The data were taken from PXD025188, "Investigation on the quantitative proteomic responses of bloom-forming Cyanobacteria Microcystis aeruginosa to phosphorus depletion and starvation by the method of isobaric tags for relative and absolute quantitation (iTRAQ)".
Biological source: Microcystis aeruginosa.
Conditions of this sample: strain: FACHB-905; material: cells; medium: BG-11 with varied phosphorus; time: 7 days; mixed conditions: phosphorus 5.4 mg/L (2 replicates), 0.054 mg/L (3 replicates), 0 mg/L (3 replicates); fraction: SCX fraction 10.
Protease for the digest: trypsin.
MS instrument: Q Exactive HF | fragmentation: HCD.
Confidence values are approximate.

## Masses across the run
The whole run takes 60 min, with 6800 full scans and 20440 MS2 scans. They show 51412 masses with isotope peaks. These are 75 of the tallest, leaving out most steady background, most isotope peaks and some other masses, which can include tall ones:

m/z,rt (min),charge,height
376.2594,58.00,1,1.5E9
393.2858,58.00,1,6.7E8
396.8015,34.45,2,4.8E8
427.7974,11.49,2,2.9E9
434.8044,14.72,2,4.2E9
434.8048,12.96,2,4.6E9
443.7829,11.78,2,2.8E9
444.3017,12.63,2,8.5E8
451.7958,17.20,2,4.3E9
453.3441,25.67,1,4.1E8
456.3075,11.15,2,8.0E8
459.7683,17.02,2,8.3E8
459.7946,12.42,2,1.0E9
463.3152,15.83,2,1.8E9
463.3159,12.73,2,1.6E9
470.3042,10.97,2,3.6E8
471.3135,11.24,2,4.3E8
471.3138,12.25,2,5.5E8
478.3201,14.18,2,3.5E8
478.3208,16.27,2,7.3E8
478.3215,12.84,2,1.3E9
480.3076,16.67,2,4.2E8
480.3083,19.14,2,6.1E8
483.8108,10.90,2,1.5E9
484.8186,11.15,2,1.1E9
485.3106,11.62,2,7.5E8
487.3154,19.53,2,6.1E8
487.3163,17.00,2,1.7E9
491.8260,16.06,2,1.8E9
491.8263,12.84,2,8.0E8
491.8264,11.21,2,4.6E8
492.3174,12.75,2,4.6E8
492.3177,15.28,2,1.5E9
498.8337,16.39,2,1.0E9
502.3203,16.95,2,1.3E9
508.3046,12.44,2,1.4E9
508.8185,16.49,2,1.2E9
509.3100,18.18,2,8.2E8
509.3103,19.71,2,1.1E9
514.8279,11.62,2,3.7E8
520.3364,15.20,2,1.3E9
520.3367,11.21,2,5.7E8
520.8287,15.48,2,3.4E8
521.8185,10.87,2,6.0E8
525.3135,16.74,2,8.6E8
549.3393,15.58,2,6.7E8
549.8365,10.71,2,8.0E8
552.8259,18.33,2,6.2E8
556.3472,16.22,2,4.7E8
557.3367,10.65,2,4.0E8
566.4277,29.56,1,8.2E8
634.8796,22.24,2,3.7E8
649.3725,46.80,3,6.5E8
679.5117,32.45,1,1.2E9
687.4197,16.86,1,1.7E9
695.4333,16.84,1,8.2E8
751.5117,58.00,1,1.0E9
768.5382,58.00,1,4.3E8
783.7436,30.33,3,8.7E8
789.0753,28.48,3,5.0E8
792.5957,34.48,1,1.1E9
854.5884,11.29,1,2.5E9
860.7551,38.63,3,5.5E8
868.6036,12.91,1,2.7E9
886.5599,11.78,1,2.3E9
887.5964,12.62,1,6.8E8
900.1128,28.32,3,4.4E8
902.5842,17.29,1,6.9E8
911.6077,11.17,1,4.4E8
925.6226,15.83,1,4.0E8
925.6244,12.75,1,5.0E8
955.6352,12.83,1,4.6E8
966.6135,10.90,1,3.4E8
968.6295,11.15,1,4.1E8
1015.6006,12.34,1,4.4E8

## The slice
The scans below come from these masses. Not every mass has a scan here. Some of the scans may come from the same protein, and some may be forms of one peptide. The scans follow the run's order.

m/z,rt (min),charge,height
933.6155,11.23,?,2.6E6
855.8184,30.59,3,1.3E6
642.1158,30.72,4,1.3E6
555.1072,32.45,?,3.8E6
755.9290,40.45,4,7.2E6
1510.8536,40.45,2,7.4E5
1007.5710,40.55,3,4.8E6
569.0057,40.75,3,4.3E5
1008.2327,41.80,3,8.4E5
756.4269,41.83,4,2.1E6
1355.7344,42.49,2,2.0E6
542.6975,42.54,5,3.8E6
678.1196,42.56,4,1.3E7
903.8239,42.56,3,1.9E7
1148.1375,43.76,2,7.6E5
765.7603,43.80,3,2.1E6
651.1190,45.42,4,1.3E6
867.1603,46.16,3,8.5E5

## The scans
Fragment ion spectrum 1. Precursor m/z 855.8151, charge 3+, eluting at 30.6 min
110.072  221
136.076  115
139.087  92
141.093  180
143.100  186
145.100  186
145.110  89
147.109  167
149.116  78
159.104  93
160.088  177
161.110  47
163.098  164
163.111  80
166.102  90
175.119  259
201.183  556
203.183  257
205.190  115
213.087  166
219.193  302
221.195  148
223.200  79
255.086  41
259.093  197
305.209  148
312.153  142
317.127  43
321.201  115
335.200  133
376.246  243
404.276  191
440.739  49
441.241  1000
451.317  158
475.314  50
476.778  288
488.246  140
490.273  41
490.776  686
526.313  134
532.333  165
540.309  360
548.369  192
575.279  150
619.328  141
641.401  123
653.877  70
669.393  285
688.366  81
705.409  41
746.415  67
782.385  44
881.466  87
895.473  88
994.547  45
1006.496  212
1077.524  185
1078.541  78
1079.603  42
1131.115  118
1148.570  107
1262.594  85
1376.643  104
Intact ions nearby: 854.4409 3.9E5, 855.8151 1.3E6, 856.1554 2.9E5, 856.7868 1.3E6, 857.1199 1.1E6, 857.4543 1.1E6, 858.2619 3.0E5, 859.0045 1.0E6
Top candidate: [+304.2054]-AGADYLVIGRPITGAEEPK[+304.2054] 90%
Fragment matches: 376.246 is b1; 548.369 is y2; 451.317 is y1; 305.209 is tag ion; 619.328 is b4; 136.076 is Y immonium; 895.473 is b6; 994.547 is b7; 782.385 is b5

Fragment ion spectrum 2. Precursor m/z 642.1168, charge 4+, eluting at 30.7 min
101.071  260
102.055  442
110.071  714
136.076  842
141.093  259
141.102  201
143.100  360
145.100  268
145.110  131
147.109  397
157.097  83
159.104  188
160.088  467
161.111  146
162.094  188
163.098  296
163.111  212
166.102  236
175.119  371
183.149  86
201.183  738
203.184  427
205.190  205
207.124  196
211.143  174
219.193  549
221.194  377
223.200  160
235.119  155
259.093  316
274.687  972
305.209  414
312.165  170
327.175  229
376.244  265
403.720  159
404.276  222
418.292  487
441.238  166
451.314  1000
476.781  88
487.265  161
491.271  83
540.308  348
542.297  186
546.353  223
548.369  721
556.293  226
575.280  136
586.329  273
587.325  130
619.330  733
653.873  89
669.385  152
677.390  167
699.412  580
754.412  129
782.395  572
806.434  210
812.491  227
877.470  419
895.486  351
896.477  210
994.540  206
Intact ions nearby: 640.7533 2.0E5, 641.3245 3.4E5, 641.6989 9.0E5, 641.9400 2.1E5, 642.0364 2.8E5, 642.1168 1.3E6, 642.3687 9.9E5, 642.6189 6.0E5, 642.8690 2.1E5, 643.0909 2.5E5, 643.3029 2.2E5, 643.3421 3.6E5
The same neutral mass as scan 1, in a different charge state and at about the same time. The peaks in common include scan 1's b1, b4, b5, b6, b7, y1 and y2.
Top candidate: [+304.2054]-AGADYLVIGRPITGAEEPK[+304.2054] 90%
Fragment matches: 451.314 is y1; 274.687 is y2^2; 136.076 is Y immonium; 619.330 is b4; 548.369 is y2; 782.395 is b5; 102.055 is E immonium; 877.470 is b6-H2O; 305.209 is tag ion; 895.486 is b6; 376.244 is b1; 994.540 is b7

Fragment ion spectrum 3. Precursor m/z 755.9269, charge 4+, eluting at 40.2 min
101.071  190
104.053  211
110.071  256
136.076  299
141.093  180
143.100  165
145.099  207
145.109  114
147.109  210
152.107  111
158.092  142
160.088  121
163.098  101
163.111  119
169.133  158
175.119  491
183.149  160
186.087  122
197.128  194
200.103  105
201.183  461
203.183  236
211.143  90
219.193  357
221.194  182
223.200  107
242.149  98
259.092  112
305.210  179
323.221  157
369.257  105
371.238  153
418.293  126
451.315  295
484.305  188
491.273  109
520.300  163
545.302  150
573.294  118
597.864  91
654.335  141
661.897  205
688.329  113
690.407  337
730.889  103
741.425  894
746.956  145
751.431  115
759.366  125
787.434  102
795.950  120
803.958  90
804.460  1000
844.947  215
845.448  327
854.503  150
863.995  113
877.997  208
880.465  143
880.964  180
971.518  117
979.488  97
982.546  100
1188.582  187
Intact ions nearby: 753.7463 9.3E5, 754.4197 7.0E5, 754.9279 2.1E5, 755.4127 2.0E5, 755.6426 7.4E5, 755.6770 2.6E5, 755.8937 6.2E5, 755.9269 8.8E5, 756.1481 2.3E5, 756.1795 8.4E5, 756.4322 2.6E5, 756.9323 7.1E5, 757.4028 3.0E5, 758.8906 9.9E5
Top candidate: [+304.2054]-K[+304.2054]TEINQGLDFVNAQLPVLQER 99%
Fragment matches: 804.460 is b9^2; 741.425 is y6; 175.119 is y1; 690.407 is b7^2; 877.997 is b10^2; 661.897 is b6^2; 101.071 is Q immonium; 484.305 is b3^2; 305.210 is tag ion; 854.503 is y7; 545.302 is y4; 746.956 is b8^2; 158.092 is y1-NH3; 795.950 is b9-NH3^2; 751.431 is prec-H2O^4; 369.257 is b1^2; 597.864 is b5^2

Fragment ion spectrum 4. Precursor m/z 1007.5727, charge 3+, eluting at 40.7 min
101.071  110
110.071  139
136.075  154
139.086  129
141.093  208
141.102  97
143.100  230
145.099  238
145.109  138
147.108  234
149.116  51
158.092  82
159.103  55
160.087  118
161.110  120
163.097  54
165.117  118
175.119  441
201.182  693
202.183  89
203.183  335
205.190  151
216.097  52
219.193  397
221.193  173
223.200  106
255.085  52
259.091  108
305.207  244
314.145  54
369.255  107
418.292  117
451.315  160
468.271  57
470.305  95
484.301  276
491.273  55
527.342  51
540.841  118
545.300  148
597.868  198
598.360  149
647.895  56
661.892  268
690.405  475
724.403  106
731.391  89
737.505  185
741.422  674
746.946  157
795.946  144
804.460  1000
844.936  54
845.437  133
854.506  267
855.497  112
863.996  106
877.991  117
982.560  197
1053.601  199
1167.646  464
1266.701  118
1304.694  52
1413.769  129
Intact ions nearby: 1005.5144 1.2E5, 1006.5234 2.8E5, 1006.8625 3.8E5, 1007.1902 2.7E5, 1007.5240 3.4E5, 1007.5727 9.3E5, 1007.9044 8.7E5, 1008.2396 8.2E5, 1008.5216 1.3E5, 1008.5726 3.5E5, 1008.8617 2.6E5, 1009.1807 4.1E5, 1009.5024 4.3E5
Same neutral mass as scan 3, at another charge. Shared peaks include that scan's b7^2, b8^2, b9^2, b10^2, y1, y4, y6 and y7.
Top candidate: [+304.2054]-K[+304.2054]TEINQGLDFVNAQLPVLQER 99%
Fragment matches: 804.460 is b9^2; 741.422 is y6; 690.405 is b7^2; 1167.646 is y10; 175.119 is y1; 484.301 is b3^2; 661.892 is b6^2; 854.506 is y7; 1053.601 is y9; 597.868 is b5^2; 982.560 is y8; 737.505 is b1; 746.946 is b8^2; 545.300 is y4; 795.946 is b9-NH3^2; 1413.769 is y12; 540.841 is b4^2; 1266.701 is y11; 877.991 is b10^2; 101.071 is Q immonium; 369.255 is b1^2; 724.403 is y6-NH3; 158.092 is y1-NH3; 314.145 is internal NAQ

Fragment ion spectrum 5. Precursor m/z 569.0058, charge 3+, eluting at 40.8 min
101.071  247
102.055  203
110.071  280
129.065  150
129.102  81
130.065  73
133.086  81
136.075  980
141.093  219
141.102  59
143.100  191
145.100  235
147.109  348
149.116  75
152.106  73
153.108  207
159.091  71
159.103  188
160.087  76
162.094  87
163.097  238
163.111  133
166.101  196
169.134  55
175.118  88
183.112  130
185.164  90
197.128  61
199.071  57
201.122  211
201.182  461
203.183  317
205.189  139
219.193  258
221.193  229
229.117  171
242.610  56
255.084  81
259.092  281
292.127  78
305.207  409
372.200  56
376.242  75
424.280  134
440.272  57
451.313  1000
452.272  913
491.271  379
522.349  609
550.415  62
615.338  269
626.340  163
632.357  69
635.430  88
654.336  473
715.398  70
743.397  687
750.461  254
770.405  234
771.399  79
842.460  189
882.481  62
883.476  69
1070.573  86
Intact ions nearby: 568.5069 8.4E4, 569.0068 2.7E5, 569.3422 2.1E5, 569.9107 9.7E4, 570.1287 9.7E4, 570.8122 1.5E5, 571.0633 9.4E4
Top candidate: [+304.2054]-FYQVLDLAK[+304.2054] 99%
Fragment matches: 451.313 is y1; 136.075 is Y immonium; 452.272 is b1; 743.397 is b3; 522.349 is y2; 305.207 is tag ion; 615.338 is b2; 750.461 is y4; 101.071 is Q immonium; 842.460 is b4; 424.280 is a1; 635.430 is y3; 1070.573 is b6; 715.398 is a3

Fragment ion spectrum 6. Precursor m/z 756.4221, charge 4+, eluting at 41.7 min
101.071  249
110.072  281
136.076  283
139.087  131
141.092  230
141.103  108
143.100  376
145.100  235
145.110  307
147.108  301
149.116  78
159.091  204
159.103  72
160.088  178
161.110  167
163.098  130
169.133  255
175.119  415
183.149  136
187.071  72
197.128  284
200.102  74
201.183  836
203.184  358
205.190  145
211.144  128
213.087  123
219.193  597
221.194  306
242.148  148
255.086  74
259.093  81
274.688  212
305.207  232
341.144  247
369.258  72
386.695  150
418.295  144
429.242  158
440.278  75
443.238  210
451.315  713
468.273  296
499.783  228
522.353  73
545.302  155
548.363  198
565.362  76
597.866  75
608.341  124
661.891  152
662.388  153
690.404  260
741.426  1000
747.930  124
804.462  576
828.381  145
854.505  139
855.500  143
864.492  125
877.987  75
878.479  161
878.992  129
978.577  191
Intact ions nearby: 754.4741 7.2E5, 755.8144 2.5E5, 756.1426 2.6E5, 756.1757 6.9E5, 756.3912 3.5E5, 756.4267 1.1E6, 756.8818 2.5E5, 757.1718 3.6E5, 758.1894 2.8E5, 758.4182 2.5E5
Top candidate: [+304.2054]-K[+304.2054]TEINQGLDFVN[+0.9840]AQLPVLQER isolated at M+1 50%; [+304.2054]-K[+304.2054]TEINQGLDFVNAQ[+0.9840]LPVLQER isolated at M+1 20%; [+304.2054]-K[+304.2054]TEINQGLDFVN[+0.9840]AQ[+0.9840]LPVLQER 15%
Fragment matches for the leading candidate: 741.426 is y6; 804.462 is b9^2; 175.119 is y1; 690.404 is b7^2; 101.071 is Q immonium; 545.302 is y4; 662.388 is b6^2 13C; 661.891 is b6^2; 854.505 is y7; 597.866 is b5^2; 877.987 is b10^2; 369.258 is b1^2

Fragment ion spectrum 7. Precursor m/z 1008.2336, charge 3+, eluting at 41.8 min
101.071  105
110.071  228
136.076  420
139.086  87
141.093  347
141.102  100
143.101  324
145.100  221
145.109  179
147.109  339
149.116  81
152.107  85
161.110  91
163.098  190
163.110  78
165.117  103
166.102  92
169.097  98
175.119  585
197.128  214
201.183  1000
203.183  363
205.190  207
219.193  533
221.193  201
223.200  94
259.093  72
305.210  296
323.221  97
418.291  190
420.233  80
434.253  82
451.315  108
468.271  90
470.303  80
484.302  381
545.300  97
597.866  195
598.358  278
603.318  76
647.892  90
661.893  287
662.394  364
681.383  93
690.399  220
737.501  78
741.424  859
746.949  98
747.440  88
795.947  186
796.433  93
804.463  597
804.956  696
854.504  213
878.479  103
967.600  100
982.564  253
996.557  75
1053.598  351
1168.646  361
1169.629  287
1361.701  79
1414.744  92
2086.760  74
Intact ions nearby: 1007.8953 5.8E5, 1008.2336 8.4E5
Top candidate: [+304.2054]-K[+304.2054]TEINQGLDFVN[+0.9840]AQLPVLQER isolated at M+1 85%
Fragment matches: 741.424 is y6; 804.463 is b9^2; 175.119 is y1; 484.302 is b3^2; 662.394 is b6^2 13C; 1168.646 is y10; 1053.598 is y9; 305.210 is tag ion; 661.893 is b6^2; 982.564 is y8; 690.399 is b7^2; 854.504 is y7; 597.866 is b5^2; 795.947 is b9-NH3^2; 101.071 is Q immonium; 967.600 is b3; 746.949 is b8^2; 545.300 is y4; 1414.744 is y12; 737.501 is b1

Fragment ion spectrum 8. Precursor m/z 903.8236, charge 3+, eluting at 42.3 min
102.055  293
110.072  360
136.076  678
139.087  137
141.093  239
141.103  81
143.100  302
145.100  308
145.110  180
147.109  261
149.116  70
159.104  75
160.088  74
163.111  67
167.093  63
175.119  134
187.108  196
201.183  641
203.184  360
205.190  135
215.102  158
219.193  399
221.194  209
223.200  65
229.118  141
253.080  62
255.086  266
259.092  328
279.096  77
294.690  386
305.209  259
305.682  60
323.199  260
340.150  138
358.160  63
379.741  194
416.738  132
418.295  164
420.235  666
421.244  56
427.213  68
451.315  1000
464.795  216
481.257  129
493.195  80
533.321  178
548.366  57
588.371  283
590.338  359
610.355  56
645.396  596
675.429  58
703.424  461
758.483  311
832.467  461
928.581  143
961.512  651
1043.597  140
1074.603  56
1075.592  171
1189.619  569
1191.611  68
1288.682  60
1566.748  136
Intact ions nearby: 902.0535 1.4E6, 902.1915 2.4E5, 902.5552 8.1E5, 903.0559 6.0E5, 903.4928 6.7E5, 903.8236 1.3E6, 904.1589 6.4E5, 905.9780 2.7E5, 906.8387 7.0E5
Top candidate: [+304.2054]-DLGLEEIDVYDVDGLLGHK[+304.2054] isolated at M+1 99%
Fragment matches: 451.315 is y1; 136.076 is Y immonium; 420.235 is b1; 961.512 is b6; 645.396 is y3; 1189.619 is b8; 832.467 is b5; 703.424 is b4; 294.690 is y2^2; 110.072 is H immonium; 590.338 is b3; 259.092 is internal EE; 758.483 is y4; 102.055 is E immonium; 588.371 is y2; 323.199 is y3^2; 305.209 is tag ion; 464.795 is y6^2; 187.108 is internal DV-CO; 379.741 is y4^2; 533.321 is b2; 215.102 is internal DV; 928.581 is y6; 229.118 is internal ID; 1043.597 is y7; 340.150 is internal EID-H2O; 1566.748 is b11; 279.096 is internal YD; 358.160 is internal EID; 1288.682 is b9; 675.429 is a4; 1074.603 is b7

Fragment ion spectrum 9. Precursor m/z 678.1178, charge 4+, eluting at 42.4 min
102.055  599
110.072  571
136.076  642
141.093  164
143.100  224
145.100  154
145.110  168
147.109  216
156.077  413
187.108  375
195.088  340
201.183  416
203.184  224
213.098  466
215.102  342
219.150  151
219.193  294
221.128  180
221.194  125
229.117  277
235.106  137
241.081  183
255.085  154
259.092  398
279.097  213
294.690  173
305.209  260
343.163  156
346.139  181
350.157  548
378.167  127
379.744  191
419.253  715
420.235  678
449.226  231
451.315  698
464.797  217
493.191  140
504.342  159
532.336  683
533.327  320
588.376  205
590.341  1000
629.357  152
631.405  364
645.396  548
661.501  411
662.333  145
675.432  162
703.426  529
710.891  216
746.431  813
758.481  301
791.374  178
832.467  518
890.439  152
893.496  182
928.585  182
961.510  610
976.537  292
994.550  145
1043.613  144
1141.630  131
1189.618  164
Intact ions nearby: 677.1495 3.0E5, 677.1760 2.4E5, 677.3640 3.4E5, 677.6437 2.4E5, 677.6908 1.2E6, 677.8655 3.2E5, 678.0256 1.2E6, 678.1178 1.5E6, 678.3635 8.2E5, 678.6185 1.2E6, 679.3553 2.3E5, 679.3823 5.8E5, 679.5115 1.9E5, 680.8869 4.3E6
Top candidate: [+304.2054]-DLGLEEIDVYDVDGLLGHK[+304.2054] isolated at M+1 99%
Fragment matches: 590.341 is b3; 451.315 is y1; 420.235 is b1; 136.076 is Y immonium; 961.510 is b6; 102.055 is E immonium; 110.072 is H immonium; 645.396 is y3; 703.426 is b4; 832.467 is b5; 533.327 is b2; 758.481 is y4; 464.797 is y6^2; 710.891 is y10^2; 588.376 is y2; 379.744 is y4^2; 928.585 is y6; 294.690 is y2^2; 1189.618 is b8; 675.432 is a4; 629.357 is y9^2; 1043.613 is y7; 493.191 is internal DVYD; 378.167 is internal DVY

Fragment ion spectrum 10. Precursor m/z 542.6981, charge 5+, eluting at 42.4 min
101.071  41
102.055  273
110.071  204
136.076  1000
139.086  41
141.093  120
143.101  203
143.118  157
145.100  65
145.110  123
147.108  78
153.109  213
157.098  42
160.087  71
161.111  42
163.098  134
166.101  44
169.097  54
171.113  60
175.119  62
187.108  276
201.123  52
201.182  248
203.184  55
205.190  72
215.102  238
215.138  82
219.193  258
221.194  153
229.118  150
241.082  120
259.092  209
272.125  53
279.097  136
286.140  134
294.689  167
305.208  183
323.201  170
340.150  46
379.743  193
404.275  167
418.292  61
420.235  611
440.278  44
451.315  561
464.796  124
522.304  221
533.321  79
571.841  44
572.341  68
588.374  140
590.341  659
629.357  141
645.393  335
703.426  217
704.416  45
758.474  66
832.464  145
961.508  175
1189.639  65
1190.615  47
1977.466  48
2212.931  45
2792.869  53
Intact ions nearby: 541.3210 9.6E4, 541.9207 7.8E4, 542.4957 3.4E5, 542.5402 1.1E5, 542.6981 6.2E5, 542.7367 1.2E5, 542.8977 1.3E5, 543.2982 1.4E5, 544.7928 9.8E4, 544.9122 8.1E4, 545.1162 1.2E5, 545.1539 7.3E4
Top candidate: [+304.2054]-DLGLEEIDVYDVDGLLGHK[+304.2054] isolated at M+1 99%
Fragment matches: 136.076 is Y immonium; 590.341 is b3; 420.235 is b1; 451.315 is y1; 645.393 is y3; 187.108 is internal DV-CO; 102.055 is E immonium; 215.102 is internal DV; 522.304 is y7^2; 703.426 is b4; 259.092 is internal EE; 110.071 is H immonium; 379.743 is y4^2; 305.208 is tag ion; 961.508 is b6; 323.201 is y3^2; 294.689 is y2^2; 143.118 is internal LG-CO; 229.118 is internal ID; 832.464 is b5; 629.357 is y9^2; 588.374 is y2; 279.097 is internal YD; 286.140 is internal DGL; 464.796 is y6^2; 241.082 is internal EE-H2O; 533.321 is b2; 572.341 is y8^2 13C; 758.474 is y4; 171.113 is internal LG; 201.123 is internal ID-CO; 571.841 is y8^2

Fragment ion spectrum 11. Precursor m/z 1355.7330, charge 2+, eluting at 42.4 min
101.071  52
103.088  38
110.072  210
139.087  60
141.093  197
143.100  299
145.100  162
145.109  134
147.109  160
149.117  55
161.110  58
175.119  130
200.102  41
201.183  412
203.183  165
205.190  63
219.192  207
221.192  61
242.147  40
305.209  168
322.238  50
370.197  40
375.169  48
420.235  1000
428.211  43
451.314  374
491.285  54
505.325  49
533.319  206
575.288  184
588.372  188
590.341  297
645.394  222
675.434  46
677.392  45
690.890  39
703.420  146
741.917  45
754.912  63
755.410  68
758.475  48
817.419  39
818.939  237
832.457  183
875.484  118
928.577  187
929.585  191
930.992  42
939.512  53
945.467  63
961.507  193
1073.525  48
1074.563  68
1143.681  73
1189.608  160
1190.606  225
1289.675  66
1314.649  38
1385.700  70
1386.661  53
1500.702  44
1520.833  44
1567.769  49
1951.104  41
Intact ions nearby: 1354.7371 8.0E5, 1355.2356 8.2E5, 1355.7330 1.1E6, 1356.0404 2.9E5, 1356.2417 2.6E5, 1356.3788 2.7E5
Top candidate: [+304.2054]-DLGLEEIDVYDVDGLLGHK[+304.2054] isolated at M+2 99%
Fragment matches: 420.235 is b1; 451.314 is y1; 590.341 is b3; 1190.606 is b8 13C; 645.394 is y3; 110.072 is H immonium; 533.319 is b2; 961.507 is b6; 929.585 is y6 13C; 588.372 is y2; 928.577 is y6; 832.457 is b5; 305.209 is tag ion; 1189.608 is b8; 703.420 is b4; 505.325 is a2; 758.475 is y4

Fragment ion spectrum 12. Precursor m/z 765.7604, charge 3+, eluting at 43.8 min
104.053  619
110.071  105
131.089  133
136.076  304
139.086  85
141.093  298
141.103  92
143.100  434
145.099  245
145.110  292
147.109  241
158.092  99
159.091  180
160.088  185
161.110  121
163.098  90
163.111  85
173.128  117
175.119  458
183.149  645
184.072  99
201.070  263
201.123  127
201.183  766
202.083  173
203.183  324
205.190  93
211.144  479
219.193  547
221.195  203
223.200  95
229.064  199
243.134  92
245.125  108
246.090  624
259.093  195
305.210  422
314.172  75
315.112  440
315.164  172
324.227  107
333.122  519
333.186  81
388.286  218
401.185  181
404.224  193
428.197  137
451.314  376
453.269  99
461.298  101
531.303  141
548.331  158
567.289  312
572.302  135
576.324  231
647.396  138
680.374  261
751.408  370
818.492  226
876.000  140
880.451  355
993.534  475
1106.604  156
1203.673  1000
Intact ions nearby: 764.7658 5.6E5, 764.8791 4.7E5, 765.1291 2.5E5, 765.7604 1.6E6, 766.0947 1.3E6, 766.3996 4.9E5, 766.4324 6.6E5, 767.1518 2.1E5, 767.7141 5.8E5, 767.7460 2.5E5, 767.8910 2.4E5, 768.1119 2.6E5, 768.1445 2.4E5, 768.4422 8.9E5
Top candidate: MNSIVDK[+304.2054]PIIEALYAASR 99%
Fragment matches: 1203.673 is y11; 183.149 is internal PI-CO; 246.090 is b2; 104.053 is M immonium; 333.122 is b3; 211.144 is internal PI; 993.534 is y9; 175.119 is y1; 315.112 is b3-H2O; 305.210 is tag ion; 751.408 is y7; 880.451 is y8; 567.289 is y5; 136.076 is Y immonium; 680.374 is y6; 818.492 is y12^2; 229.064 is b2-NH3; 404.224 is y4; 202.083 is internal NS; 315.164 is internal NSI; 548.331 is internal DK[+304.2054]; 876.000 is y13^2; 428.197 is b4-H2O; 201.123 is internal SI; 173.128 is internal SI-CO; 245.125 is y2-NH3; 324.227 is internal PII; 158.092 is y1-NH3; 453.269 is internal PIIE; 184.072 is internal NS-H2O; 243.134 is internal IE; 333.186 is y3; 314.172 is internal IEA

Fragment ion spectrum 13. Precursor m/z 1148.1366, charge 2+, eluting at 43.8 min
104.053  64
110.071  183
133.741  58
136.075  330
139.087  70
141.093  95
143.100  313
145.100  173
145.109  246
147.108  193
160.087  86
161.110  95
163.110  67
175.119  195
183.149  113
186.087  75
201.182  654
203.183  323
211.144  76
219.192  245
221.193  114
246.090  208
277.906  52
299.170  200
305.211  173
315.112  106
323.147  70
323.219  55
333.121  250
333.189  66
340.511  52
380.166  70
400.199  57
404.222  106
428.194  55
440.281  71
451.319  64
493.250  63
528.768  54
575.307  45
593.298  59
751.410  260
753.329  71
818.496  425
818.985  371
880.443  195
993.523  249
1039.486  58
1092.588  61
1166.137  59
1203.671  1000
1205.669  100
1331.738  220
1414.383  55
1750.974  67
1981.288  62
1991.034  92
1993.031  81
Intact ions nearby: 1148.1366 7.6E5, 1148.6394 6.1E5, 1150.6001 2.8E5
The same neutral mass as scan 12, in a different charge state and at about the same time. The peaks in common include that scan's y1, y3, y4, y7, y8, y9, y11 and y12^2.
Top candidate: MNSIVDK[+304.2054]PIIEALYAASR 99%
Fragment matches: 1203.671 is y11; 818.496 is y12^2; 136.075 is Y immonium; 751.410 is y7; 333.121 is b3; 993.523 is y9; 246.090 is b2; 880.443 is y8; 175.119 is y1; 305.211 is tag ion; 183.149 is internal PI-CO; 404.222 is y4; 315.112 is b3-H2O; 211.144 is internal PI; 1750.974 is y13; 333.189 is y3; 104.053 is M immonium; 1092.588 is b7; 428.194 is b4-H2O

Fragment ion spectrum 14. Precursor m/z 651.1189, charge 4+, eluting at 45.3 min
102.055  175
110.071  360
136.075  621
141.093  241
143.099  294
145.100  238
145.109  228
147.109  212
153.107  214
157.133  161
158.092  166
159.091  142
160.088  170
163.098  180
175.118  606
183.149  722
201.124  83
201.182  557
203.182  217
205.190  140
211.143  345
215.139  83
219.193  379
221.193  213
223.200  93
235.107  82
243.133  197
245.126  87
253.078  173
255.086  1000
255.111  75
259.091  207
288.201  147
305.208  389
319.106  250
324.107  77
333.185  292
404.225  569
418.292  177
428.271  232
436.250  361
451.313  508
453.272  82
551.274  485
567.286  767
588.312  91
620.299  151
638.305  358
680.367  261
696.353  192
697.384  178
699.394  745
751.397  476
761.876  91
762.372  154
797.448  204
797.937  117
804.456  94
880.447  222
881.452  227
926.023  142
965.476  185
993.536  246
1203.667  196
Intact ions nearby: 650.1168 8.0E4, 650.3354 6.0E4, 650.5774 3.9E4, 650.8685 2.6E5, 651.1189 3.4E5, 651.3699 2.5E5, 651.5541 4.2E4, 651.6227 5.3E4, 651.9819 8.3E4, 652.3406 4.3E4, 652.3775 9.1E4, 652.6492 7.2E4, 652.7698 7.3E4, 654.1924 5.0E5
Top candidate: [+304.2054]-MN[+0.9840]SIVDK[+304.2054]PIIEALYAASR isolated at M+1 90%
Fragment matches: 567.286 is y5; 699.394 is b7^2; 136.075 is Y immonium; 175.118 is y1; 404.225 is y4; 551.274 is b2; 751.397 is b4; 305.208 is tag ion; 436.250 is b1; 638.305 is b3; 333.185 is y3; 680.367 is y6; 993.536 is y9; 881.452 is y8 13C; 880.447 is y8; 1203.667 is y11; 965.476 is b6; 102.055 is E immonium; 158.092 is y1-NH3; 620.299 is b3-H2O; 804.456 is b9^2; 245.126 is y2-NH3

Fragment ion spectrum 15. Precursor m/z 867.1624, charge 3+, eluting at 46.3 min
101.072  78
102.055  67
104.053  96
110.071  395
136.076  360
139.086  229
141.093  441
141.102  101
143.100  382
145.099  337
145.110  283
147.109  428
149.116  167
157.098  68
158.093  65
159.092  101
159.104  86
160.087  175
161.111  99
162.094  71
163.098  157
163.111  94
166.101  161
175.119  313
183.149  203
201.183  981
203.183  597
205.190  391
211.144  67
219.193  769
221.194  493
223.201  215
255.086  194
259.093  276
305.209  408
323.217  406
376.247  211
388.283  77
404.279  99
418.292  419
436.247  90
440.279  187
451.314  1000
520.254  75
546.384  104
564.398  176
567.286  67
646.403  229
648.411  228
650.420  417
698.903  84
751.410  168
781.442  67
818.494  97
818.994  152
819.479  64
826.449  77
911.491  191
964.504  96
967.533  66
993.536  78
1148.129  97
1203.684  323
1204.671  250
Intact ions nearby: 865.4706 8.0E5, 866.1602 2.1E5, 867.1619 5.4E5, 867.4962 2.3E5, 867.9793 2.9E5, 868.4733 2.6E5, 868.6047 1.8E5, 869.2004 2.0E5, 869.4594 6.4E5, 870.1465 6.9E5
Against scan 12, the neutral mass is about 304.21 Da heavier. Recurring here: scan 12's y1, y5, y7, y9, y11 and y12^2.
Top candidate: [+304.2054]-MNSIVDK[+304.2054]PIIEALYAASR 90%
Fragment matches: 136.076 is Y immonium; 1203.684 is y11; 175.119 is y1; 1204.671 is b17-NH3^2; 751.410 is y7; 818.994 is y12^2 13C; 818.494 is y12^2; 104.053 is M immonium; 964.504 is b6; 436.247 is b1; 698.903 is b7^2; 993.536 is y9; 567.286 is y5; 102.055 is E immonium; 158.093 is y1-NH3

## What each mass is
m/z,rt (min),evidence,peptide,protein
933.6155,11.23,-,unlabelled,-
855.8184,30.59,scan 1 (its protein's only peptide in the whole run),[+304.2054]-AGADYLVIGRPITGAEEPK[+304.2054],pyrF (rests on one peptide)
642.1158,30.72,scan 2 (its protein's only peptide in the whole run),[+304.2054]-AGADYLVIGRPITGAEEPK[+304.2054],pyrF (rests on one peptide)
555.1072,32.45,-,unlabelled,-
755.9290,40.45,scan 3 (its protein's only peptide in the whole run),[+304.2054]-K[+304.2054]TEINQGLDFVNAQLPVLQER,non-specific protein-tyrosine kinase (B0JLU2) (rests on one peptide)
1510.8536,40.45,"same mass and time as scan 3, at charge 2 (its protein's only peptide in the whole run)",[+304.2054]-K[+304.2054]TEINQGLDFVNAQLPVLQER,non-specific protein-tyrosine kinase (B0JLU2) (rests on one peptide)
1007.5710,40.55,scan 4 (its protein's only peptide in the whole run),[+304.2054]-K[+304.2054]TEINQGLDFVNAQLPVLQER,non-specific protein-tyrosine kinase (B0JLU2) (rests on one peptide)
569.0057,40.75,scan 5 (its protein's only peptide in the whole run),[+304.2054]-FYQVLDLAK[+304.2054],metH (rests on one peptide)
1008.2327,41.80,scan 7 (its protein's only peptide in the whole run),[+304.2054]-K[+304.2054]TEINQGLDFVN[+0.9840]AQLPVLQER isolated at M+1,non-specific protein-tyrosine kinase (B0JLU2) (rests on one peptide)
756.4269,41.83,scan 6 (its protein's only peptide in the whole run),[+304.2054]-K[+304.2054]TEINQGLDFVN[+0.9840]AQLPVLQER isolated at M+1 (uncertain),non-specific protein-tyrosine kinase (B0JLU2) (rests on one peptide)
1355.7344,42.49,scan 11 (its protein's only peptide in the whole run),[+304.2054]-DLGLEEIDVYDVDGLLGHK[+304.2054] isolated at M+2,ppk (rests on one peptide)
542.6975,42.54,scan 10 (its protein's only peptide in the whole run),[+304.2054]-DLGLEEIDVYDVDGLLGHK[+304.2054] isolated at M+1,ppk (rests on one peptide)
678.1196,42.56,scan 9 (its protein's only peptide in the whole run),[+304.2054]-DLGLEEIDVYDVDGLLGHK[+304.2054] isolated at M+1,ppk (rests on one peptide)
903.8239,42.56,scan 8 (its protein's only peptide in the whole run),[+304.2054]-DLGLEEIDVYDVDGLLGHK[+304.2054] isolated at M+1,ppk (rests on one peptide)
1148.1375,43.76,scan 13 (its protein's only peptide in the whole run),MNSIVDK[+304.2054]PIIEALYAASR,ppk (rests on one peptide)
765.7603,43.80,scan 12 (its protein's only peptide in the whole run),MNSIVDK[+304.2054]PIIEALYAASR,ppk (rests on one peptide)
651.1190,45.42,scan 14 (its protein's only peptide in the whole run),[+304.2054]-MN[+0.9840]SIVDK[+304.2054]PIIEALYAASR isolated at M+1,ppk (rests on one peptide)
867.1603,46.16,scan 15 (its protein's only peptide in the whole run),[+304.2054]-MNSIVDK[+304.2054]PIIEALYAASR,ppk (rests on one peptide)

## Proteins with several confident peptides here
- Scans 8, 9, 10, 11, 12, 13, 14 and 15: 2 peptides of Polyphosphate kinase (ppk, B0JFJ0). These scans cover residues 297-315 and 569-586 of its 722 residues.